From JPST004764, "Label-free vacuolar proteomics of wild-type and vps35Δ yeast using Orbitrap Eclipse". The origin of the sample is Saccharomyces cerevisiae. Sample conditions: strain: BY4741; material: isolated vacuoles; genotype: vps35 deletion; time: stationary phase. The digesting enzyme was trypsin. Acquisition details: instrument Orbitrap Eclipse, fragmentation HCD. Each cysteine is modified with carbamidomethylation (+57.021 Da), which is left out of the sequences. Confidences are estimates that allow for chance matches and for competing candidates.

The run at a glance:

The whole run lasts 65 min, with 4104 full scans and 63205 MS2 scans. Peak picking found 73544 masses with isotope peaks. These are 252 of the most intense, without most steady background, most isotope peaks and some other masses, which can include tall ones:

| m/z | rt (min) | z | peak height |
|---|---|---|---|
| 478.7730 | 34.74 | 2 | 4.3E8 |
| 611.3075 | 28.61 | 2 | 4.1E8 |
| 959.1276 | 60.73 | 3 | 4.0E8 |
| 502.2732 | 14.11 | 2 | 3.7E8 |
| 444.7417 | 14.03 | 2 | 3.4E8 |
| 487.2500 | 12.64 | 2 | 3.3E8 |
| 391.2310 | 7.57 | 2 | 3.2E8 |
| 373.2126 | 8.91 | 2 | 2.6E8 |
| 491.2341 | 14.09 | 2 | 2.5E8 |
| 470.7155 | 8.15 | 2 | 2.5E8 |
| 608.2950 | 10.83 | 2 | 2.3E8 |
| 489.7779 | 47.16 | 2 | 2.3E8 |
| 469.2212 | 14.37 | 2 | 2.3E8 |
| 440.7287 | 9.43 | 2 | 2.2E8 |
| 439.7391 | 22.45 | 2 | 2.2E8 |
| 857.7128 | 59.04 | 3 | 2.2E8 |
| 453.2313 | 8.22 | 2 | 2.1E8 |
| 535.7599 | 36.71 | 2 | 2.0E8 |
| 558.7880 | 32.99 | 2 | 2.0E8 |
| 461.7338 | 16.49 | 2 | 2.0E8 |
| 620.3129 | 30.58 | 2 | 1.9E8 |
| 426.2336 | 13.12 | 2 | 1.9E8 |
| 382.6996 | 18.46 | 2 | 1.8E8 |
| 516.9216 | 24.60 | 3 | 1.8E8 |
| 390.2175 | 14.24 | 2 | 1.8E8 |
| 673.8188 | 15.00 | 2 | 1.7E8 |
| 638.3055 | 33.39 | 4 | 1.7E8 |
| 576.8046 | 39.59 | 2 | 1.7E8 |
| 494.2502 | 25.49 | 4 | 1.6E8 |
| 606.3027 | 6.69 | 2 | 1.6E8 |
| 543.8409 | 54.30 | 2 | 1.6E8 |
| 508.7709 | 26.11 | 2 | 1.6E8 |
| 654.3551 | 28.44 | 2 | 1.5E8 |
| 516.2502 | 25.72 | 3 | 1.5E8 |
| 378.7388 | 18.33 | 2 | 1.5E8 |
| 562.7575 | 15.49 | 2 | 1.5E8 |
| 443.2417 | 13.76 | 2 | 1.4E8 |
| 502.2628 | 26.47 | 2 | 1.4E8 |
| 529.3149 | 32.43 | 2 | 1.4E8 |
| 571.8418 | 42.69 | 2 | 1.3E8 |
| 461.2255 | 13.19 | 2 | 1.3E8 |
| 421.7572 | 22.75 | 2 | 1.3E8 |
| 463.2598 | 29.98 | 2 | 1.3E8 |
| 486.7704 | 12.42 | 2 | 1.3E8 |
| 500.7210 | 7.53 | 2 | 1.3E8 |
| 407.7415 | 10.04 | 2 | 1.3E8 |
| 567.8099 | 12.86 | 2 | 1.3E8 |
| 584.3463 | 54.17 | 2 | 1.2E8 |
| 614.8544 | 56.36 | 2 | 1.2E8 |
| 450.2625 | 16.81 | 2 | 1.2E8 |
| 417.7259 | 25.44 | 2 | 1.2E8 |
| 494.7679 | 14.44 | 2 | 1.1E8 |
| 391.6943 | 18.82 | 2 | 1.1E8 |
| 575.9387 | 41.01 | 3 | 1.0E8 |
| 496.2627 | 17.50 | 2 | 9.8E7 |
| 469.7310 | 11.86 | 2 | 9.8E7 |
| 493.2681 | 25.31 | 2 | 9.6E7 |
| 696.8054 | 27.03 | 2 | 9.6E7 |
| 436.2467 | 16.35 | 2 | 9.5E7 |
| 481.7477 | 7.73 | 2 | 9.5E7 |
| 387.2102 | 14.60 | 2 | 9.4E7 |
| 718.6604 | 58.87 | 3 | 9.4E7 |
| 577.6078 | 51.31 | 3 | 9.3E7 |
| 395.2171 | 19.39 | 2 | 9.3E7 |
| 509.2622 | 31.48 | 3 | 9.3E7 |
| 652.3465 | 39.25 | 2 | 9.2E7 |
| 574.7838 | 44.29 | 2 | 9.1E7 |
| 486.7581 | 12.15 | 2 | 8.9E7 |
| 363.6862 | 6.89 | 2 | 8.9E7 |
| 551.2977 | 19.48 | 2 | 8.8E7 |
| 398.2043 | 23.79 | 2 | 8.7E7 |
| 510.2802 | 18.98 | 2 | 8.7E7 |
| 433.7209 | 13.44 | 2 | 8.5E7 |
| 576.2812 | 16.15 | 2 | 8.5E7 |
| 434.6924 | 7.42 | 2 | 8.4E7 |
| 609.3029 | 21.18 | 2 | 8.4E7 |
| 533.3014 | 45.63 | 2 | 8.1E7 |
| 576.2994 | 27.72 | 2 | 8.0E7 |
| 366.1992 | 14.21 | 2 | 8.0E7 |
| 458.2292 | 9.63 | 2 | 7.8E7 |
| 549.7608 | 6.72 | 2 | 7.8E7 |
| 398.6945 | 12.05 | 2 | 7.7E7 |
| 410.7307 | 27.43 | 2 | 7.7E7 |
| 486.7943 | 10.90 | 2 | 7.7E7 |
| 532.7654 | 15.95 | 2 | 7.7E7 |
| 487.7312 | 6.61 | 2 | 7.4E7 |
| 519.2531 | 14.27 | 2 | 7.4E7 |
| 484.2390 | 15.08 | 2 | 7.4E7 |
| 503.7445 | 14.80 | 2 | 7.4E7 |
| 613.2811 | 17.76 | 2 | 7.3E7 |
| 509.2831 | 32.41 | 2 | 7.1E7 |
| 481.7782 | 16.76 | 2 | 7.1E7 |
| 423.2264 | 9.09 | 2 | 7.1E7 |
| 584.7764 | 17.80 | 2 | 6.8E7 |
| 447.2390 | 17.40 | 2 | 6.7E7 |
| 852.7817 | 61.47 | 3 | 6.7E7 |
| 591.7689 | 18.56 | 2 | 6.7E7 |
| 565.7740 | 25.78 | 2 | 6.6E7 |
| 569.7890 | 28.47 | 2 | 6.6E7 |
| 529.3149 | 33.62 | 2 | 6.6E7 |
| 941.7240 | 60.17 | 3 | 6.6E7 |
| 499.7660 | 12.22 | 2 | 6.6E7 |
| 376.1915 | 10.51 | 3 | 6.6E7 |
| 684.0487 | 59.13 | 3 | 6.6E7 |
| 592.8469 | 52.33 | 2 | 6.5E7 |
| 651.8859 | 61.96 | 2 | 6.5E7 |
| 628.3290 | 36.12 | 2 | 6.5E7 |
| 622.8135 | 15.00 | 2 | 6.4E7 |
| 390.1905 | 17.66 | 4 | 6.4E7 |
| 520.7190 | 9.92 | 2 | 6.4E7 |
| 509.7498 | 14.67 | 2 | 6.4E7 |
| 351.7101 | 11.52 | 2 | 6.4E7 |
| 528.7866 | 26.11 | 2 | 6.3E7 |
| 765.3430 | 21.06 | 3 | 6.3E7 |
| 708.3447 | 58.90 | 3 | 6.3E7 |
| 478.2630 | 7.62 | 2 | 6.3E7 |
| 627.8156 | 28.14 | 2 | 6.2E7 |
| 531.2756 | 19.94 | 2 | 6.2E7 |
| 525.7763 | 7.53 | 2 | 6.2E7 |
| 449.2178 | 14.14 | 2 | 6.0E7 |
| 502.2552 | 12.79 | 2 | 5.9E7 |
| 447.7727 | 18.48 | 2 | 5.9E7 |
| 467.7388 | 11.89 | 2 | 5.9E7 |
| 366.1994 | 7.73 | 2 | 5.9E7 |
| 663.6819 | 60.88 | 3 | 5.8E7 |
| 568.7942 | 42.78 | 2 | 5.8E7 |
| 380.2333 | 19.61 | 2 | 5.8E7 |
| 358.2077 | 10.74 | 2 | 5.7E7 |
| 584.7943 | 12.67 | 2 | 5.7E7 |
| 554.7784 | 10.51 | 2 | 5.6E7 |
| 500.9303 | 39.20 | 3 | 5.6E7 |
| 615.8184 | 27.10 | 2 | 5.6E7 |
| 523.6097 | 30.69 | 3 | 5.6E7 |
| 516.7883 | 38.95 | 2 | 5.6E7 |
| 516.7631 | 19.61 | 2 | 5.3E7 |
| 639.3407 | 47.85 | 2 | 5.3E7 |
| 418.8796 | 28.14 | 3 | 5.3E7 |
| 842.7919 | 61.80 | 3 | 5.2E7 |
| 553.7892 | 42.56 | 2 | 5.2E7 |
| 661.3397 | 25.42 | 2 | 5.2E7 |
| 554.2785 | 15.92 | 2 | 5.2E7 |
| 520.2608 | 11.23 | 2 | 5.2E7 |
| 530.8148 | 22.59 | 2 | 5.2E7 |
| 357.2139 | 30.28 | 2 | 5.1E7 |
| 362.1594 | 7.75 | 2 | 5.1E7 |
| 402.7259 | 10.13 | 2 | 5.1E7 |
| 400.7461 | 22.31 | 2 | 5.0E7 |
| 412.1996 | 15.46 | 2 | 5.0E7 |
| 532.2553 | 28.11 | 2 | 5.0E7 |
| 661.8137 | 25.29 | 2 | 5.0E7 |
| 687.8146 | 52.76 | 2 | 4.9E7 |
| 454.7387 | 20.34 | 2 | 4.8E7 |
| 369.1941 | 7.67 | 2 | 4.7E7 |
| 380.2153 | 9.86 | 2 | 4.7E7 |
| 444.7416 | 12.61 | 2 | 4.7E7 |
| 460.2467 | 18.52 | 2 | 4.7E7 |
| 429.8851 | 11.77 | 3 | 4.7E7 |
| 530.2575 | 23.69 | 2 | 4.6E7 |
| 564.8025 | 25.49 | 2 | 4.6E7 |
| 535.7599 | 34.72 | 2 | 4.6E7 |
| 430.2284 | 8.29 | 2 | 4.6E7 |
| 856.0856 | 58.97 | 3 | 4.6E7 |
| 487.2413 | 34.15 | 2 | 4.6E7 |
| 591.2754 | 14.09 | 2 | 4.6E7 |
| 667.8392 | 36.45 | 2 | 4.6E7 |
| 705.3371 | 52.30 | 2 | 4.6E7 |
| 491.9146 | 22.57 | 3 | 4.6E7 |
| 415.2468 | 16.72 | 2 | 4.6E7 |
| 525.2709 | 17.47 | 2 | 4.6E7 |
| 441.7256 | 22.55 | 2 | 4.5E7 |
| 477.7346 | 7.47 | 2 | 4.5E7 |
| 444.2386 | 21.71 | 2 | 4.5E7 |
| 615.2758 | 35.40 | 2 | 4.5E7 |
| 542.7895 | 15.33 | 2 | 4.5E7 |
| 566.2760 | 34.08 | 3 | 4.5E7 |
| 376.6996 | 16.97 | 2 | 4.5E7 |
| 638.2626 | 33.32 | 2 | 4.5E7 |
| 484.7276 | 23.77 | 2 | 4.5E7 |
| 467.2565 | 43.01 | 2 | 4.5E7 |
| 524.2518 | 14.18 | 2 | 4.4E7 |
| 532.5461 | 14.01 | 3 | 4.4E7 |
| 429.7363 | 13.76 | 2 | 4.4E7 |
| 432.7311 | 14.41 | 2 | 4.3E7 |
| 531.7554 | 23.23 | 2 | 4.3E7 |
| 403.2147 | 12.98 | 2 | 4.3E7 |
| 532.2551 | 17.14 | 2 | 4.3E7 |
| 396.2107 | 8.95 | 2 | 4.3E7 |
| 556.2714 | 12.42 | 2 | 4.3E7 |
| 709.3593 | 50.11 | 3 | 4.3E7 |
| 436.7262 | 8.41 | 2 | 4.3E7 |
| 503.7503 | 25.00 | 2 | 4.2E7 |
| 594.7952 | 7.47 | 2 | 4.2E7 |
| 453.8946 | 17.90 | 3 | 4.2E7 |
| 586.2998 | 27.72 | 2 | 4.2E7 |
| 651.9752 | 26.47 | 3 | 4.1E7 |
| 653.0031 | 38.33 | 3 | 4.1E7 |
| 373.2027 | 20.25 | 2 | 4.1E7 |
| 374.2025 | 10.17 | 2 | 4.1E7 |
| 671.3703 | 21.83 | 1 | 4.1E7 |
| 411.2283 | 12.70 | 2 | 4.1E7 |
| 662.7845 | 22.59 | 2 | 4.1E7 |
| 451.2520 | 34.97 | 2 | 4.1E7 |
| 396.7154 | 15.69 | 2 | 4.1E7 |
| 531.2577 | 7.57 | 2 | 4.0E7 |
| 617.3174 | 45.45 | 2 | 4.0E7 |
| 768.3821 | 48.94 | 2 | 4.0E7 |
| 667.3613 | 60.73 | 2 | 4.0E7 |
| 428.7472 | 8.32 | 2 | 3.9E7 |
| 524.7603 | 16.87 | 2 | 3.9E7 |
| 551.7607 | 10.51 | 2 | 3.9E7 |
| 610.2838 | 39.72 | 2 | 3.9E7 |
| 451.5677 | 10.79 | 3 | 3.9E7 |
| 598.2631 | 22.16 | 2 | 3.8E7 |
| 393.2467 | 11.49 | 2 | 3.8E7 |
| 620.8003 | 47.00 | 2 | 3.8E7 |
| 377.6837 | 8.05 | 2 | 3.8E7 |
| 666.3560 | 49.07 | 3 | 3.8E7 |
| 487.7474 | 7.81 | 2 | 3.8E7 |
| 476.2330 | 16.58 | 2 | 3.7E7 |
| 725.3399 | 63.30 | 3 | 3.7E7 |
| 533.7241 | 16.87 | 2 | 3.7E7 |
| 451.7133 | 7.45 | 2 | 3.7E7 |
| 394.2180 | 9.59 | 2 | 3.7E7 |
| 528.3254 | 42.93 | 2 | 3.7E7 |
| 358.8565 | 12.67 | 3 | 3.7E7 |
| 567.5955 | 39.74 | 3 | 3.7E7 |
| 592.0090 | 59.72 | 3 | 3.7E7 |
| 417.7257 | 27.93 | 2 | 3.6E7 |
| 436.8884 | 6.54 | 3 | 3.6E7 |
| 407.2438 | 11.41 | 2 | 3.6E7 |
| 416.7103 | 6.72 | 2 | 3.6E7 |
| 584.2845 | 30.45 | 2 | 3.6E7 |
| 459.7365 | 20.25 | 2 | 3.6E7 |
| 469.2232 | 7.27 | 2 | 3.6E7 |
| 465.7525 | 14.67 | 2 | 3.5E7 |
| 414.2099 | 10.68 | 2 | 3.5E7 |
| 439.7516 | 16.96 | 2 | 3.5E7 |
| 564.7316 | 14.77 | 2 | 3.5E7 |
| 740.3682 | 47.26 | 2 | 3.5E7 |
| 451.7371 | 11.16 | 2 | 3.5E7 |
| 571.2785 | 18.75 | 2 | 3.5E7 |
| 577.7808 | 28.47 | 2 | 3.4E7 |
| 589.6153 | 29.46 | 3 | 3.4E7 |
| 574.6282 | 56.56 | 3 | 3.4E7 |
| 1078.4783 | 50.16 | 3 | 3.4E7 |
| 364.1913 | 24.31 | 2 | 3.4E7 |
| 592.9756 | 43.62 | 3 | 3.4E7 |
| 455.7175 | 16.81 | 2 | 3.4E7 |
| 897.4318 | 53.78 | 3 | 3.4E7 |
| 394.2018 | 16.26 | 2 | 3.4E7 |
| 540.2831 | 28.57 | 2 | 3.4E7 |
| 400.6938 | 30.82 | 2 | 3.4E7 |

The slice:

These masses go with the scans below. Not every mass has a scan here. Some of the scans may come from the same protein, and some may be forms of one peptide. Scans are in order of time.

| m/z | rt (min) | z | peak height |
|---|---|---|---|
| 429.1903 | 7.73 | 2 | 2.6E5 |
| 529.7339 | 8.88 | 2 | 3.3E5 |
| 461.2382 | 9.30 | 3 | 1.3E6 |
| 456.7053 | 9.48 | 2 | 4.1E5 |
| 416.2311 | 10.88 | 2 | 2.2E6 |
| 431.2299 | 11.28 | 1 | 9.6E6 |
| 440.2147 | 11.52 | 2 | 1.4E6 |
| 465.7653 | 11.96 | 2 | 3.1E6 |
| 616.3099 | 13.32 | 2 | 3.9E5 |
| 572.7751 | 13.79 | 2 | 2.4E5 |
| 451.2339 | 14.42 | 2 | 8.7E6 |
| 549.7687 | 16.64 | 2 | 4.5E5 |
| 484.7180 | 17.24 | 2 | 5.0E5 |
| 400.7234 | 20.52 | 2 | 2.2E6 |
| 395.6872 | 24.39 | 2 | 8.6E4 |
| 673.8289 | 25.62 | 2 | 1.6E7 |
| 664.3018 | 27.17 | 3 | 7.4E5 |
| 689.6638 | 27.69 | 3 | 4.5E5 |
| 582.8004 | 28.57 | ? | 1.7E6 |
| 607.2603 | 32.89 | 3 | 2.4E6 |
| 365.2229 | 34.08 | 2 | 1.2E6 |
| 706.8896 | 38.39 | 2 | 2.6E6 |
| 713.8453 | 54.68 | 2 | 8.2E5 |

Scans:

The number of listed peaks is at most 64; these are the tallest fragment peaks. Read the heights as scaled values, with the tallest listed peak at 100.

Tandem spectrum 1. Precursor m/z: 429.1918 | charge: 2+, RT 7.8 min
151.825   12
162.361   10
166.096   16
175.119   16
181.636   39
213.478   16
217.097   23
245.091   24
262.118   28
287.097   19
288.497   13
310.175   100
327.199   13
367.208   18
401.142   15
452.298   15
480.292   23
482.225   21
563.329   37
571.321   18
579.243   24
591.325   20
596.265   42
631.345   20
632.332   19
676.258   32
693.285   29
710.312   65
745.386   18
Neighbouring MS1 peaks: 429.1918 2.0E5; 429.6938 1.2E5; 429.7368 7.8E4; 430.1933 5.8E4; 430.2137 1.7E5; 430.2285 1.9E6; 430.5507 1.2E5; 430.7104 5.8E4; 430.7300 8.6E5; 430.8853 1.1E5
Marked peaks:
| m/z | ion |
|---|---|
| 310.18 | y2 |
| 482.23 | y4 |
| 596.27 | y5 |
| 710.31 | y6 |
| 262.12 | b2 |
| 579.24 | y5-NH3 |
| 693.29 | y6-NH3 |
| 245.09 | b2-NH3 |
| 287.10 | int. NGD |
| 401.14 | int. NNGD |
Best match: FNNGDYK, probability 98%
Source protein: Glycogen phosphorylase (GPH1, P06738)

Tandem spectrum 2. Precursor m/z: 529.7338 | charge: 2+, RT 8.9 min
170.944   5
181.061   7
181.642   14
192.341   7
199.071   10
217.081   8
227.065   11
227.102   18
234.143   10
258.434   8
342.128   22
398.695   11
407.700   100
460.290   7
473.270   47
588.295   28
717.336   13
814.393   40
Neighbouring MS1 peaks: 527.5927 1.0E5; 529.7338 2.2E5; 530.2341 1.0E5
Marked peaks:
| m/z | ion |
|---|---|
| 234.14 | y2 |
| 473.27 | y5 |
| 588.30 | y6 |
| 717.34 | y7 |
| 814.39 | y8 |
| 407.70 | y8 2+ |
| 342.13 | b3 |
| 398.70 | y8-H2O 2+ |
| 227.07 | b2-H2O |
| 217.08 | a2 |
| 227.10 | int. PE |
Best match: EDPEDPAASK, probability 99%
Source protein: Glycogen phosphorylase (GPH1, P06738)

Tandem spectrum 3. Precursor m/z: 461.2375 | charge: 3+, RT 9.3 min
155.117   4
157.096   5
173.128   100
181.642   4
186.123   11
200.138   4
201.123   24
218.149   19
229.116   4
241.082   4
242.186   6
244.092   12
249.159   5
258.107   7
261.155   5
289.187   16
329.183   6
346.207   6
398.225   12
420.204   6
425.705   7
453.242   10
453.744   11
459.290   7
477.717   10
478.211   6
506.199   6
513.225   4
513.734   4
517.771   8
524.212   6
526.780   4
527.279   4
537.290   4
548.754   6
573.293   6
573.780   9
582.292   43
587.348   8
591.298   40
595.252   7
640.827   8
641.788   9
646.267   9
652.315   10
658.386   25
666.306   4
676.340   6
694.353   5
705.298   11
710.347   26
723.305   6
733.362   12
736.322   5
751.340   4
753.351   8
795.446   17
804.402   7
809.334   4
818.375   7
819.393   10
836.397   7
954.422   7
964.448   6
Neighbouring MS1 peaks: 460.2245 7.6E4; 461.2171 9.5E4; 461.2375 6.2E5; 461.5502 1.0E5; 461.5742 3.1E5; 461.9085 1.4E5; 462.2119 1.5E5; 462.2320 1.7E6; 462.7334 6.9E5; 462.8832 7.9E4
Marked peaks:
| m/z | ion |
|---|---|
| 218.15 | y2 |
| 346.21 | y3 |
| 459.29 | y4 |
| 587.35 | y5 |
| 658.39 | y6 |
| 795.45 | y7 |
| 398.23 | y7 2+ |
| 526.78 | y9 2+ |
| 591.30 | y10 2+ |
| 640.83 | y11 2+ |
| 201.12 | b2 |
| 200.14 | y2-H2O |
| 329.18 | y3-NH3 |
| 453.74 | y8-NH3 2+ |
| 517.77 | y9-H2O 2+ |
| 582.29 | y10-H2O 2+ |
| 573.78 | b10-H2O 2+ |
| 173.13 | a2 |
| 229.12 | int. VE |
| 258.11 | int. EQ |
| 527.28 | y9 2+ iso1 |
Best match: TVEEQHAQLQAK, probability 99%
Source protein: EH domain-containing and endocytosis protein 1 (EDE1, P34216)

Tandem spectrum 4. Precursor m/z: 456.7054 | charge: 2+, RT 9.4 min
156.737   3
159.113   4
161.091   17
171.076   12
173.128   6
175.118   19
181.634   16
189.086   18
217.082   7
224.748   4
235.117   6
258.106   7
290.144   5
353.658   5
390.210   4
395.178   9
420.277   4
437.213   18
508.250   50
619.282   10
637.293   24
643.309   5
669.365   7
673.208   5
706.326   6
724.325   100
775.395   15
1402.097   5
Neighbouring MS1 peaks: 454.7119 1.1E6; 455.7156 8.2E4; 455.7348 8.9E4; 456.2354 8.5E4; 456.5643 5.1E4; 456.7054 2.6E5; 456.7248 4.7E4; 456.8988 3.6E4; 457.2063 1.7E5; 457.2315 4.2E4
Marked peaks:
| m/z | ion |
|---|---|
| 175.12 | y1 |
| 290.14 | y2 |
| 437.21 | y3 |
| 508.25 | y4 |
| 637.29 | y5 |
| 724.33 | y6 |
| 189.09 | b2 |
| 619.28 | y5-H2O |
| 353.66 | y6-H2O 2+ |
| 171.08 | b2-H2O |
| 258.11 | b3-H2O |
| 161.09 | a2 |
| 217.08 | int. SE |
Best match: STSEAFDR, probability 99%
Source protein: Plasma membrane ATPase 1 (PMA1, P05030)

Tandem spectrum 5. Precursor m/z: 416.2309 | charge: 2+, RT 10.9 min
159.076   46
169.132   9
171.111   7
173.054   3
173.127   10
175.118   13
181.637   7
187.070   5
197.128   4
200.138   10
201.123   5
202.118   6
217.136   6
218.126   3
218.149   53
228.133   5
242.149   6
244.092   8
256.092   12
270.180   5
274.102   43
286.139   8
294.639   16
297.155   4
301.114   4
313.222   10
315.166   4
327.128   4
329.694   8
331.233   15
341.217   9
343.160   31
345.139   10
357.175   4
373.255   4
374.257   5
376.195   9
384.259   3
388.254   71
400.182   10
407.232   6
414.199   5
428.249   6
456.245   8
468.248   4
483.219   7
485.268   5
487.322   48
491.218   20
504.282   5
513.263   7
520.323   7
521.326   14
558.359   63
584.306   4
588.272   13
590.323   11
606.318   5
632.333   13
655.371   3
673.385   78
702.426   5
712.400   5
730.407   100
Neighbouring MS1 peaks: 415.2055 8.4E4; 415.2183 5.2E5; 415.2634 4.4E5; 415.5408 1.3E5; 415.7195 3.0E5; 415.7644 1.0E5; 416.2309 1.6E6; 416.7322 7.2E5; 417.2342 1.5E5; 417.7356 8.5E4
Marked peaks:
| m/z | ion |
|---|---|
| 218.15 | y2 |
| 331.23 | y3 |
| 388.25 | y4 |
| 487.32 | y5 |
| 558.36 | y6 |
| 673.39 | y7 |
| 730.41 | y8 |
| 159.08 | b2 |
| 274.10 | b3 |
| 345.14 | b4 |
| 200.14 | y2-H2O |
| 201.12 | y2-NH3 |
| 313.22 | y3-H2O |
| 655.37 | y7-H2O |
| 712.40 | y8-H2O |
| 256.09 | b3-H2O |
| 327.13 | b4-H2O |
| 483.22 | b6-H2O |
| 171.11 | int. AV |
| 173.05 | int. GD |
| 187.07 | int. DA |
| 228.13 | int. AVG |
| 242.15 | int. GIA |
| 244.09 | int. GDA |
| 270.18 | int. VGI |
| 286.14 | int. DAV |
| 341.22 | int. AVGI |
| 343.16 | int. GDAV |
Best match: TGDAVGIAK, probability 99%
Source protein: Plasma membrane ATPase 1 (PMA1, P05030) (or a close relative)

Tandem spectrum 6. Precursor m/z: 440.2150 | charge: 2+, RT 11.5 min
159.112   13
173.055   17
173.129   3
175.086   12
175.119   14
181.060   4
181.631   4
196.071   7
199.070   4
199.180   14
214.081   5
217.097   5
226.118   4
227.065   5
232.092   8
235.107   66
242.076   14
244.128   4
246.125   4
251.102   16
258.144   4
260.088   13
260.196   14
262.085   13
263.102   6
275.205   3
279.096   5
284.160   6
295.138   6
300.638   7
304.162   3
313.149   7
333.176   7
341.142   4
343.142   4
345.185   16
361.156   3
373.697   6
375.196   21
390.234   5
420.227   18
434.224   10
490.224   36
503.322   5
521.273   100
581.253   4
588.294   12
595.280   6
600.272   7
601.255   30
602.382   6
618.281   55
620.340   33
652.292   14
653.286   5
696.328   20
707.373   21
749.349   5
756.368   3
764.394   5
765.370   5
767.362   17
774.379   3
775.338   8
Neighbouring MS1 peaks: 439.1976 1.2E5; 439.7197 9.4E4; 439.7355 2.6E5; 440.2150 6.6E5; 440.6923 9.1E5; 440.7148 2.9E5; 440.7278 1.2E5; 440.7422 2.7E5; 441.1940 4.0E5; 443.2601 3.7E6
Marked peaks:
| m/z | ion |
|---|---|
| 260.20 | y2 |
| 420.23 | y3 |
| 521.27 | y4 |
| 620.34 | y5 |
| 707.37 | y6 |
| 764.39 | y7 |
| 173.06 | b2 |
| 260.09 | b3 |
| 345.19 | y6-H2O 2+ |
| 373.70 | y7-H2O 2+ |
| 242.08 | b3-H2O |
| 341.14 | b4-H2O |
| 232.09 | a3 |
| 226.12 | int. GSV-H2O |
| 244.13 | int. GSV |
| 343.14 | int. VTC-H2O |
| 361.16 | int. VTC |
Best match: DGSVTCIK, probability 99%
Source protein: 3-hydroxy-3-methylglutaryl-coenzyme A reductase 1 (HMG1, P12683)

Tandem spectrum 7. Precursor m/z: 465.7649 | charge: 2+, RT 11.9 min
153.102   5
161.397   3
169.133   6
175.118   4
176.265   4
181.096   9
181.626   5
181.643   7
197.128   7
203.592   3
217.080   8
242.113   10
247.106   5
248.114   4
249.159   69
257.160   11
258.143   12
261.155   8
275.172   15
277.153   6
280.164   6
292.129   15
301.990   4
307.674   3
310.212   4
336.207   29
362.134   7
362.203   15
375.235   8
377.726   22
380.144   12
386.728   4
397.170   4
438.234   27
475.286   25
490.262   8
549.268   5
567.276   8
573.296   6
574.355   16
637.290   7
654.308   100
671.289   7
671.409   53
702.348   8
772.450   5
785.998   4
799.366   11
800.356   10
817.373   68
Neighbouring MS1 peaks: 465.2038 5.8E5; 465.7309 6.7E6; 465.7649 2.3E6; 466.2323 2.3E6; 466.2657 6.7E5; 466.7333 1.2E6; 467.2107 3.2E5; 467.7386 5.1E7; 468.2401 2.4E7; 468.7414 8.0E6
Marked peaks:
| m/z | ion |
|---|---|
| 261.16 | y2 |
| 362.20 | y3 |
| 475.29 | y4 |
| 574.36 | y5 |
| 671.41 | y6 |
| 336.21 | y6 2+ |
| 772.45 | y7 |
| 386.73 | y7 2+ |
| 377.73 | y7-H2O 2+ |
| 242.11 | b3-H2O |
| 438.23 | b5-H2O |
| 310.21 | int. PVL |
Best match: ASTPVLTNK, probability 99%
Source protein: 3-hydroxy-3-methylglutaryl-coenzyme A reductase 1 (HMG1, P12683)

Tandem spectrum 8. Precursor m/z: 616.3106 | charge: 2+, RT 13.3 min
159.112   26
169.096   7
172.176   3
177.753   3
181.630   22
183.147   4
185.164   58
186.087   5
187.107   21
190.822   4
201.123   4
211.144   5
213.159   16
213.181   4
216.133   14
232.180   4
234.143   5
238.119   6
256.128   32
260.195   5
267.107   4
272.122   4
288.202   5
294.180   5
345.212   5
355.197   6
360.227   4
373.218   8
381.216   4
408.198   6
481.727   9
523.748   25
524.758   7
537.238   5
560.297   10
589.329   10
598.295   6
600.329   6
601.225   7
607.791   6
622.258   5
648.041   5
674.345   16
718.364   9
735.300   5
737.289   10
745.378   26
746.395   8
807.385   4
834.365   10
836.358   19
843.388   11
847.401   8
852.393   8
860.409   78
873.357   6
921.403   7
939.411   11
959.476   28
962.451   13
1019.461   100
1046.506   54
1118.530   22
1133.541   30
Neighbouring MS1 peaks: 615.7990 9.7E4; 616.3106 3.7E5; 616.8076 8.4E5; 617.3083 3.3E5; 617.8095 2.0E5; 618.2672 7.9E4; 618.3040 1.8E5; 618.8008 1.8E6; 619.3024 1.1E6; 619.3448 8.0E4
Marked peaks:
| m/z | ion |
|---|---|
| 360.23 | y3 |
| 589.33 | y5 |
| 718.36 | y6 |
| 847.40 | y7 |
| 962.45 | y8 |
| 481.73 | y8 2+ |
| 1019.46 | y9 |
| 1118.53 | y10 |
| 213.16 | b2 |
| 185.16 | a2 |
| 607.79 | precursor-NH3 2+ |
| 272.12 | int. VGD |
Best match: IVGDEETQNVK, probability 99%
Source protein: Weak acid resistance protein 1 (WAR1, Q03631)

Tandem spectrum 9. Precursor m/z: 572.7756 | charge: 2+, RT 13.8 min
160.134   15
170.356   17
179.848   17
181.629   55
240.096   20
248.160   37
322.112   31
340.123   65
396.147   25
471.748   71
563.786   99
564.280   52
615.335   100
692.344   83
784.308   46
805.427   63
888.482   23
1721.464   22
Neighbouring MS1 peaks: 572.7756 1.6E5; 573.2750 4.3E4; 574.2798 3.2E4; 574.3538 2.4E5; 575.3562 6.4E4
Marked peaks:
| m/z | ion |
|---|---|
| 248.16 | y2 |
| 692.34 | y6 |
| 805.43 | y7 |
| 471.75 | y8 2+ |
| 340.12 | b3 |
| 784.31 | b7 |
| 322.11 | b3-H2O |
Best match: DSHISDEITK, probability 99%
Source protein: Acyl-coenzyme A oxidase (POX1, P13711)

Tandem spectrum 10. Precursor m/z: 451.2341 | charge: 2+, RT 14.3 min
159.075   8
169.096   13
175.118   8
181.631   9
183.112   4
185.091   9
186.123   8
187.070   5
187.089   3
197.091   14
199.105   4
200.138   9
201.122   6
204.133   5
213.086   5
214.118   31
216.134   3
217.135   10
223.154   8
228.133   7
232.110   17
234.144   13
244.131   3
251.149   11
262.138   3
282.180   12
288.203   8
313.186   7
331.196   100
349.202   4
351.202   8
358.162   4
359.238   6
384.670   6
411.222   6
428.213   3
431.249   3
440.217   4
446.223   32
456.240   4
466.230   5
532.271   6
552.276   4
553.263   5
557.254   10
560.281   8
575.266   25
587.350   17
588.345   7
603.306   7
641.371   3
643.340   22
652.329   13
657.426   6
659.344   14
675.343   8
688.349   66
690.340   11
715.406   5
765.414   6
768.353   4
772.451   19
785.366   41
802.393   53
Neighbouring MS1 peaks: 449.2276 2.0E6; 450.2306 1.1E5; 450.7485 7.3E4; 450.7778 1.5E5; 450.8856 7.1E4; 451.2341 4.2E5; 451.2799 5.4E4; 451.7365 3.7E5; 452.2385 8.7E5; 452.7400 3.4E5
Marked peaks:
| m/z | ion |
|---|---|
| 234.14 | y2 |
| 331.20 | y3 |
| 446.22 | y4 |
| 575.27 | y5 |
| 688.35 | y6 |
| 802.39 | y7 |
| 214.12 | b2 |
| 456.24 | b4 |
| 216.13 | y2-H2O |
| 313.19 | y3-H2O |
| 428.21 | y4-H2O |
| 557.25 | y5-H2O |
| 785.37 | y7-NH3 |
| 197.09 | b2-NH3 |
| 553.26 | b5-H2O |
| 186.12 | a2 |
| 185.09 | int. PS |
| 200.14 | int. NL-CO |
| 213.09 | int. DP |
| 228.13 | int. NL |
| 358.16 | int. LED |
Best match: VNLEDPSK, probability 99%
Source protein: Dolichyl-diphosphooligosaccharide--protein glycosyltransferase subunit 3 (OST3, P48439)

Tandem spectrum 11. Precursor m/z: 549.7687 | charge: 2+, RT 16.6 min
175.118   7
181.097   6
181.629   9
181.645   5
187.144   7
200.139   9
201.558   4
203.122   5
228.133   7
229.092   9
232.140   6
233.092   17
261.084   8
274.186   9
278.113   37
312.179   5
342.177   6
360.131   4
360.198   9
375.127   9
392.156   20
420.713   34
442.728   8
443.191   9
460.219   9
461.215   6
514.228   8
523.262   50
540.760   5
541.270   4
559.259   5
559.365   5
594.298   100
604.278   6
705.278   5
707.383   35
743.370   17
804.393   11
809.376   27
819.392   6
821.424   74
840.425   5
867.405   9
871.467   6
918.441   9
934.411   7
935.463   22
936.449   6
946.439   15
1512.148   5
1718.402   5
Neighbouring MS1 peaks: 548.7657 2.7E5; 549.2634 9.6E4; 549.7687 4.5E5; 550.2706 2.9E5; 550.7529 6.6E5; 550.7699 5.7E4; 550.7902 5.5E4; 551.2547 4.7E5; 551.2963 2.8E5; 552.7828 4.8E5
Marked peaks:
| m/z | ion |
|---|---|
| 175.12 | y1 |
| 360.20 | y3 |
| 523.26 | y4 |
| 594.30 | y5 |
| 707.38 | y6 |
| 821.42 | y7 |
| 935.46 | y8 |
| 278.11 | b2 |
| 392.16 | b3 |
| 804.39 | y7-NH3 |
| 918.44 | y8-NH3 |
| 261.08 | b2-NH3 |
| 375.13 | b3-NH3 |
| 540.76 | precursor-H2O 2+ |
| 200.14 | int. NL-CO |
| 228.13 | int. NL |
| 229.09 | int. NN |
| 342.18 | int. NNL |
Best match: YNNLAYNAR, probability 99%
Source protein: SWIRM domain-containing protein FUN19 (FUN19, P28003)

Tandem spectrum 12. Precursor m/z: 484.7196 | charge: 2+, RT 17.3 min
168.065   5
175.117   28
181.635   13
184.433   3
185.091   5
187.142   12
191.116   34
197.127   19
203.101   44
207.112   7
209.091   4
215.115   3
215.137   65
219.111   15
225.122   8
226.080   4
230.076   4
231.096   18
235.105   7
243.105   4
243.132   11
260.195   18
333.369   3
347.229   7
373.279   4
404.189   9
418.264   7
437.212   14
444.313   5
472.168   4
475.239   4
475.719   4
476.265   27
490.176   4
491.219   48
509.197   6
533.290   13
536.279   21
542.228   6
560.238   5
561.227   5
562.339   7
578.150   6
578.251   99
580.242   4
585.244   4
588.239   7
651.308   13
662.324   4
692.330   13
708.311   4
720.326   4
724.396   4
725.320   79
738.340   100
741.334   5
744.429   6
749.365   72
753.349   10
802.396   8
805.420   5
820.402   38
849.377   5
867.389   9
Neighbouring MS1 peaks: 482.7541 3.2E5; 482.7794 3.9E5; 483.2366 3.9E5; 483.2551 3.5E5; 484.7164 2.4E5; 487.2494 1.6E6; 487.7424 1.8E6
Marked peaks:
| m/z | ion |
|---|---|
| 175.12 | y1 |
| 437.21 | y3 |
| 536.28 | y4 |
| 651.31 | y5 |
| 738.34 | y6 |
| 867.39 | y7 |
| 231.10 | b2 |
| 720.33 | y6-H2O |
| 849.38 | y7-H2O |
| 203.10 | a2 |
| 475.72 | precursor-H2O 2+ |
Best match: TESDVFDR, probability 99%
Source protein: EH domain-containing and endocytosis protein 1 (EDE1, P34216)
Likely interfering peptide: FASEDASIK (2+, m/z 484.24): b2 219.11, y2 260.20, y3 347.23, y4 418.26, y5 533.29, y7 749.37, y8 820.40

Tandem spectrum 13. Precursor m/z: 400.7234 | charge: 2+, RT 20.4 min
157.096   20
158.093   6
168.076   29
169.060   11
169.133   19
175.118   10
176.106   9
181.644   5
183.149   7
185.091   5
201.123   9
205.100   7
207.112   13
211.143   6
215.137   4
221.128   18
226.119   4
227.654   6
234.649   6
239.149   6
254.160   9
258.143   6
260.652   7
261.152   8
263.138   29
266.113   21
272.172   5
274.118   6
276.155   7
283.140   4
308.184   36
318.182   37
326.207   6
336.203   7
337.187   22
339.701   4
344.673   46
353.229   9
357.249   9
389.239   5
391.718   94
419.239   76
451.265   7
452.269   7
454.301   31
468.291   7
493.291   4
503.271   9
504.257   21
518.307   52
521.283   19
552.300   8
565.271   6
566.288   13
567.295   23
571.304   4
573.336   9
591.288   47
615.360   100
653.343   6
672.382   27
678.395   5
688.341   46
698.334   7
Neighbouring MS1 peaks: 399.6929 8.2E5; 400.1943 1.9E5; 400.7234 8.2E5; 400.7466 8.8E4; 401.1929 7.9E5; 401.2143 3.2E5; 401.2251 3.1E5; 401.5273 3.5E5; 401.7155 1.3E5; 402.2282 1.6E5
Marked peaks: no ion series assigned
Best match: no confident match

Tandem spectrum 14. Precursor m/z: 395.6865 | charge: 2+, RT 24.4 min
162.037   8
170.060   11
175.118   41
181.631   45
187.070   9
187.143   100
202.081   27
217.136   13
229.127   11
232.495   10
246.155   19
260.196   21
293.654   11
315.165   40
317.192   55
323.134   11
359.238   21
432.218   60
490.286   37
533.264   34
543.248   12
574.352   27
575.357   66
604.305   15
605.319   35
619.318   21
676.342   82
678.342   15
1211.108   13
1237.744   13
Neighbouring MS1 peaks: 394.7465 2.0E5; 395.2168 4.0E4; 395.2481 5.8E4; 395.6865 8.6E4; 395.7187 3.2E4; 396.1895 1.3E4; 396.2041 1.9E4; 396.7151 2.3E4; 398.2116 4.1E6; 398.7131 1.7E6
Marked peaks:
| m/z | ion |
|---|---|
| 175.12 | y1 |
| 246.16 | y2 |
| 317.19 | y3 |
| 432.22 | y4 |
| 533.26 | y5 |
| 604.31 | y6 |
| 187.07 | b2 |
| 229.13 | y2-NH3 |
Best match: EGATDAAR, probability 99%
Source protein: Plasma membrane ATPase 1 (PMA1, P05030) (or a close relative)

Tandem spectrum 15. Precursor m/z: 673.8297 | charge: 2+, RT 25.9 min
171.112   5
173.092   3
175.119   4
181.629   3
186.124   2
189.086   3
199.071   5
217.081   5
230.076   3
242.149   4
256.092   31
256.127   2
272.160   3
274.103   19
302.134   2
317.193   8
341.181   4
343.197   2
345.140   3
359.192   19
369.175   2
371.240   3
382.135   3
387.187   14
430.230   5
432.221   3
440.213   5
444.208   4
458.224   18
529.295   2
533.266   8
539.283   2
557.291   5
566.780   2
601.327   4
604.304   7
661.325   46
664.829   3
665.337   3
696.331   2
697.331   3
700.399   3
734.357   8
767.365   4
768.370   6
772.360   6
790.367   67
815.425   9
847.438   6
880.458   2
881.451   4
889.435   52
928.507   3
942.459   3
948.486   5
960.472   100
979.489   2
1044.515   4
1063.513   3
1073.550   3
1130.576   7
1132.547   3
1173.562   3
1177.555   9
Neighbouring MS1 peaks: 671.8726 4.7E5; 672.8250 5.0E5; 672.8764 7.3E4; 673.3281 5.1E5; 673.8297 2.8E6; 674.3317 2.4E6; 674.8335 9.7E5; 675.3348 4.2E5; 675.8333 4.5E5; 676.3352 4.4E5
Against scan 14, this peptide measures about 556.29 Da heavier. The peaks in common include that scan's y1, y3, y4, y5 and y6.
Marked peaks:
| m/z | ion |
|---|---|
| 175.12 | y1 |
| 317.19 | y3 |
| 432.22 | y4 |
| 533.27 | y5 |
| 604.30 | y6 |
| 661.33 | y7 |
| 790.37 | y8 |
| 889.44 | y9 |
| 960.47 | y10 |
| 1073.55 | y11 |
| 1130.58 | y12 |
| 217.08 | b2 |
| 274.10 | b3 |
| 387.19 | b4 |
| 458.22 | b5 |
| 557.29 | b6 |
| 772.36 | y8-H2O |
| 942.46 | y10-H2O |
| 199.07 | b2-H2O |
| 256.09 | b3-H2O |
| 369.18 | b4-H2O |
| 440.21 | b5-H2O |
| 539.28 | b6-H2O |
| 189.09 | a2 |
| 359.19 | a4 |
| 430.23 | a5 |
| 529.30 | a6 |
| 664.83 | precursor-H2O 2+ |
| 171.11 | int. GI |
| 173.09 | int. AT |
| 242.15 | int. GIA |
| 272.16 | int. TGI |
| 343.20 | int. TGIA |
| 345.14 | int. GATD |
Best match: DTGIAVEGATDAAR, probability 99%
Source protein: Plasma membrane ATPase 1 (PMA1, P05030) (or a close relative)

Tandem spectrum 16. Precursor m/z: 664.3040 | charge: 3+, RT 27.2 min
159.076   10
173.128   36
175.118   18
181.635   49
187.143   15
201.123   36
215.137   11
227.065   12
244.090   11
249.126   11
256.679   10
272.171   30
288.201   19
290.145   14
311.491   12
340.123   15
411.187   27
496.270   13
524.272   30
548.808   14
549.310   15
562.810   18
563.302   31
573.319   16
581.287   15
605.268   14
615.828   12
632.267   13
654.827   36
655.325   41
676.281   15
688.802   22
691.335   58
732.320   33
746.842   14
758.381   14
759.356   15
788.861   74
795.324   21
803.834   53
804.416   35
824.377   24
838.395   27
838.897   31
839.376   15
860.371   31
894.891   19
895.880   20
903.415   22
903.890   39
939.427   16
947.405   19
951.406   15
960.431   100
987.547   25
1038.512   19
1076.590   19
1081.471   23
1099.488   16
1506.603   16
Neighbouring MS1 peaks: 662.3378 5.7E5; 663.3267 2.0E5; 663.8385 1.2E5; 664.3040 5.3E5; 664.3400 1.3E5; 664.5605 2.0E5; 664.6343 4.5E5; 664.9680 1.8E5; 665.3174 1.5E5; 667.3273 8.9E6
Marked peaks: no ion series assigned
Best match: no reliable match

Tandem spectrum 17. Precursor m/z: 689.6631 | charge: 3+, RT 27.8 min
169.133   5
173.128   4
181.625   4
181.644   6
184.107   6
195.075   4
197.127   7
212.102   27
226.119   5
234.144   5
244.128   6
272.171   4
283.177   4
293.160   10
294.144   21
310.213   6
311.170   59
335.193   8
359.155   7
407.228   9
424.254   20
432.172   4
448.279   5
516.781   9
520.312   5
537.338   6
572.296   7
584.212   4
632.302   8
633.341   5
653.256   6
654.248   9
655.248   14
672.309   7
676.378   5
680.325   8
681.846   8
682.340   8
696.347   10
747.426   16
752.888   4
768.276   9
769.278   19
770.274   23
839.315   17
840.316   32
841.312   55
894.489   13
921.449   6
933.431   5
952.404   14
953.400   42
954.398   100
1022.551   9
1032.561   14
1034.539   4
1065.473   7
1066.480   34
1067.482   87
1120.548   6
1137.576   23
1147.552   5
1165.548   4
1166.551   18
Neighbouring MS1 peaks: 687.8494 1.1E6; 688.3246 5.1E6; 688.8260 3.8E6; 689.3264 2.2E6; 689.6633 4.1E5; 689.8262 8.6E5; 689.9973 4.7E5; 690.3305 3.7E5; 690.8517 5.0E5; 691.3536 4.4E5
Marked peaks:
| m/z | ion |
|---|---|
| 272.17 | y2 |
| 747.43 | y6 |
| 1032.56 | y9 |
| 516.78 | y9 2+ |
| 696.35 | y12 2+ |
| 752.89 | y13 2+ |
| 432.17 | b4 |
| 633.34 | y5-NH3 |
| 572.30 | y10-H2O 2+ |
Best match: TTNDMITEEPTSPHQIPR, probability 80%
Source protein: Glycogen phosphorylase (GPH1, P06738), if the peptide is right

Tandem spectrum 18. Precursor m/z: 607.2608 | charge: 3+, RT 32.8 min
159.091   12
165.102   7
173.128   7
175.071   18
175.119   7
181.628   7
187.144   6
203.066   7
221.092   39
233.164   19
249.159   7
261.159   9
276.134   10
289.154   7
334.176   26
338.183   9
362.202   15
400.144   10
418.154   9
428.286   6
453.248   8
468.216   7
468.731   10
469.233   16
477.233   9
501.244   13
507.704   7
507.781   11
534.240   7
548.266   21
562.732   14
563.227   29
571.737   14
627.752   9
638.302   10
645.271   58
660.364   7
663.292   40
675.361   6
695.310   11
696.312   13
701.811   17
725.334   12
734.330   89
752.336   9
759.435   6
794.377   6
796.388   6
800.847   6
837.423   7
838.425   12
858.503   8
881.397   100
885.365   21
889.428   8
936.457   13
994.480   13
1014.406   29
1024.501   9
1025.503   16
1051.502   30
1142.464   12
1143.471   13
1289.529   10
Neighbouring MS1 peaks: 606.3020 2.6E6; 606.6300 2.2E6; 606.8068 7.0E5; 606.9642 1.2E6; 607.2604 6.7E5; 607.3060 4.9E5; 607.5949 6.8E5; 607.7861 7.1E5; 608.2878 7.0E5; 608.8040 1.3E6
Marked peaks:
| m/z | ion |
|---|---|
| 175.12 | y1 |
| 338.18 | y2 |
| 501.24 | y3 |
| 638.30 | y4 |
| 725.33 | y5 |
| 885.37 | y6 |
| 1014.41 | y7 |
| 507.70 | y7 2+ |
| 1142.46 | y8 |
| 571.74 | y8 2+ |
| 1289.53 | y9 |
| 645.27 | y9 2+ |
| 701.81 | y10 2+ |
| 752.34 | y11 2+ |
| 203.07 | b2 |
| 418.15 | b4 |
| 562.73 | y8-H2O 2+ |
| 563.23 | y8-NH3 2+ |
| 800.85 | y12-NH3 2+ |
| 400.14 | b4-H2O |
| 175.07 | a2 |
| 1143.47 | y8 iso1 |
Best match: DSNTLFQECSHYYR, probability 99%
Source protein: 3-hydroxy-3-methylglutaryl-coenzyme A reductase 1 (HMG1, P12683)

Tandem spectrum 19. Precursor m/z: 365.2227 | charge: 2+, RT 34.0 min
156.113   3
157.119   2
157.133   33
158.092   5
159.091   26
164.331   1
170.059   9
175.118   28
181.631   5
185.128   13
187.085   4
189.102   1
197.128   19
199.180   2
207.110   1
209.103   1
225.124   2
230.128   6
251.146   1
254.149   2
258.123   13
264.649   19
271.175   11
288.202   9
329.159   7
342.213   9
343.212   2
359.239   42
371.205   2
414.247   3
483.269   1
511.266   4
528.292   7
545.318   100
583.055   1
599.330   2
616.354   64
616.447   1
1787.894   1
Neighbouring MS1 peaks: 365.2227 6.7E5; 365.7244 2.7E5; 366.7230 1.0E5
Marked peaks: no ion series assigned
Best match: unidentified

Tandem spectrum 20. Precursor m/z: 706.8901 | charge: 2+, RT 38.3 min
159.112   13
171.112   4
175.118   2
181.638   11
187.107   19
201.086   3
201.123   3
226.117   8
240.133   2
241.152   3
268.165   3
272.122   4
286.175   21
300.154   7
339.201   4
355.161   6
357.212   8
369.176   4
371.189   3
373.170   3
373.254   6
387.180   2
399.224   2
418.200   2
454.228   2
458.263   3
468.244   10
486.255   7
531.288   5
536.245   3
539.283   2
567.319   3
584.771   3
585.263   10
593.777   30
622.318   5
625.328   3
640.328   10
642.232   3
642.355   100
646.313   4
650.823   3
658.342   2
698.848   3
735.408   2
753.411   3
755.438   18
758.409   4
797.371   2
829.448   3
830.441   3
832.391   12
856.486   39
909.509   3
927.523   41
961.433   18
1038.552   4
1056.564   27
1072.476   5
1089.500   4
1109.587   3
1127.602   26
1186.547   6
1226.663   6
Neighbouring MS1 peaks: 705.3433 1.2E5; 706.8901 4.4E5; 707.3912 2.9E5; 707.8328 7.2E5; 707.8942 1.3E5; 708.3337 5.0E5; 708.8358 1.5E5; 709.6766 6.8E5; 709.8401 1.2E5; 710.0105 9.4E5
Marked peaks:
| m/z | ion |
|---|---|
| 175.12 | y1 |
| 373.25 | y3 |
| 642.36 | y6 |
| 755.44 | y7 |
| 856.49 | y8 |
| 927.52 | y9 |
| 1056.56 | y10 |
| 1127.60 | y11 |
| 1226.66 | y12 |
| 187.11 | b2 |
| 286.18 | b3 |
| 357.21 | b4 |
| 486.26 | b5 |
| 658.34 | b7 |
| 625.33 | y6-NH3 |
| 909.51 | y9-H2O |
| 1038.55 | y10-H2O |
| 1109.59 | y11-H2O |
| 268.17 | b3-H2O |
| 339.20 | b4-H2O |
| 468.24 | b5-H2O |
| 539.28 | b6-H2O |
| 640.33 | b7-H2O |
| 753.41 | b8-H2O |
| 159.11 | a2 |
| 171.11 | int. VA |
| 201.09 | int. AE |
| 272.12 | int. AEA |
| 300.15 | int. VAE |
| 369.18 | int. PGDV |
| 371.19 | int. VAEA |
| 373.17 | int. AEAT |
| 399.22 | int. VVAE |
Best match: SVVAEATIPGDVVR, probability 99%
Source protein: 3-hydroxy-3-methylglutaryl-coenzyme A reductase 1 (HMG1, P12683)
Likely interfering peptide: LDPQEWDINER (2+, m/z 707.83): y3 418.20, b4 454.23, y4 531.29, y5 646.31, y6 832.39, y7 961.43, y9 1186.55

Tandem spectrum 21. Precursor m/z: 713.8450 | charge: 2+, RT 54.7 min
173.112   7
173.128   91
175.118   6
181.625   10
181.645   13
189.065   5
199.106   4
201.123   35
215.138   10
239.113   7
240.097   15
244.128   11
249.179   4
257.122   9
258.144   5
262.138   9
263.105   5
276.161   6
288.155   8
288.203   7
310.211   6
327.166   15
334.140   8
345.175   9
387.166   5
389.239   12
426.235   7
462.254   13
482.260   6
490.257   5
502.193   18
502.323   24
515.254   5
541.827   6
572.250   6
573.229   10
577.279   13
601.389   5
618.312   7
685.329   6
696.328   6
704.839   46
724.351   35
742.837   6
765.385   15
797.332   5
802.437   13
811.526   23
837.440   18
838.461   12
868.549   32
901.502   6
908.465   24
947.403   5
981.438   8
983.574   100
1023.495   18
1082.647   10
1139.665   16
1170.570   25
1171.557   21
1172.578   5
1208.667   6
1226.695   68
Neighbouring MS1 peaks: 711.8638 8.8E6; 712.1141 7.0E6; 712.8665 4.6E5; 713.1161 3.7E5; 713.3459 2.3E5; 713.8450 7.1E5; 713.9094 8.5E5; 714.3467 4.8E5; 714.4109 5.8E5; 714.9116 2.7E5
Marked peaks:
| m/z | ion |
|---|---|
| 262.14 | y2 |
| 462.25 | y4 |
| 577.28 | y5 |
| 724.35 | y6 |
| 837.44 | y7 |
| 908.47 | y8 |
| 1023.50 | y9 |
| 1170.57 | y10 |
| 257.12 | b2 |
| 244.13 | y2-H2O |
| 239.11 | b2-H2O |
| 240.10 | b2-NH3 |
| 387.17 | b3-NH3 |
| 502.19 | b4-NH3 |
| 572.25 | b5-H2O |
| 573.23 | b5-NH3 |
| 685.33 | b6-H2O |
| 704.84 | precursor-H2O 2+ |
| 334.14 | int. FDA |
Best match: QQFDAIFDSLDK, probability 99%
Source protein: EH domain-containing and endocytosis protein 1 (EDE1, P34216)

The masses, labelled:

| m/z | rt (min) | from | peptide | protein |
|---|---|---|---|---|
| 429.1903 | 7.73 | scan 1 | FNNGDYK | GPH1 |
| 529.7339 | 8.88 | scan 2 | EDPEDPAASK | GPH1 |
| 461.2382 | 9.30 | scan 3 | TVEEQHAQLQAK | EDE1 |
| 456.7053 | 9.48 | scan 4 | STSEAFDR | PMA1 |
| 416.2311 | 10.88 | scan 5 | TGDAVGIAK | PMA1 (or a close relative) |
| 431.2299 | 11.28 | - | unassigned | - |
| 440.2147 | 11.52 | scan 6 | DGSVTCIK | HMG1 |
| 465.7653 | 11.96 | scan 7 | ASTPVLTNK | HMG1 |
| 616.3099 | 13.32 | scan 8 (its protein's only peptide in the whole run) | IVGDEETQNVK | WAR1 (rests on one peptide) |
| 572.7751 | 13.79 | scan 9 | DSHISDEITK | POX1 |
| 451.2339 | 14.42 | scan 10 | VNLEDPSK | OST3 |
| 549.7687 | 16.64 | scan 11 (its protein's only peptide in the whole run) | YNNLAYNAR | FUN19 (rests on one peptide) |
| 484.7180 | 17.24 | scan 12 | TESDVFDR | EDE1 |
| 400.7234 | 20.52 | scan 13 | unassigned | - |
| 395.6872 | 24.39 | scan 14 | EGATDAAR | PMA1 (or a close relative) |
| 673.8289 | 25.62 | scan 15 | DTGIAVEGATDAAR | PMA1 (or a close relative) |
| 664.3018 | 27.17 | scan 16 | unassigned | - |
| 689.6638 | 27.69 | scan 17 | TTNDMITEEPTSPHQIPR (uncertain) | GPH1, if the peptide is right |
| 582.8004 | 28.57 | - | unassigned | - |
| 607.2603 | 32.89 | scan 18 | DSNTLFQECSHYYR | HMG1 |
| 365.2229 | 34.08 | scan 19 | unassigned | - |
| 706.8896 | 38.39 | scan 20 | SVVAEATIPGDVVR | HMG1 |
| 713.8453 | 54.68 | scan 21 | QQFDAIFDSLDK | EDE1 |

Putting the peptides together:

- Scans 1 and 2: 2 peptides of Glycogen phosphorylase (GPH1, P06738). These scans cover residues 145-154 and 316-322 of its 902 residues. Scan 17 may belong here too.
- Scans 3, 12 and 21: 3 peptides of EH domain-containing and endocytosis protein 1 (EDE1, P34216). These scans cover residues 279-290, 790-801 and 948-955 of its 1381 residues.
- Scans 4, 5, 14 and 15: 4 peptides of Plasma membrane ATPase 1 (PMA1, P05030). These scans cover residues 558-566, 646-659 and 877-884 of its 918 residues. 3 of the peptides could also come from a close relative.
- Scans 6, 7, 18 and 20: 4 peptides of 3-hydroxy-3-methylglutaryl-coenzyme A reductase 1 (HMG1, P12683). These scans cover residues 67-80, 550-558, 862-875 and 1046-1053 of its 1054 residues.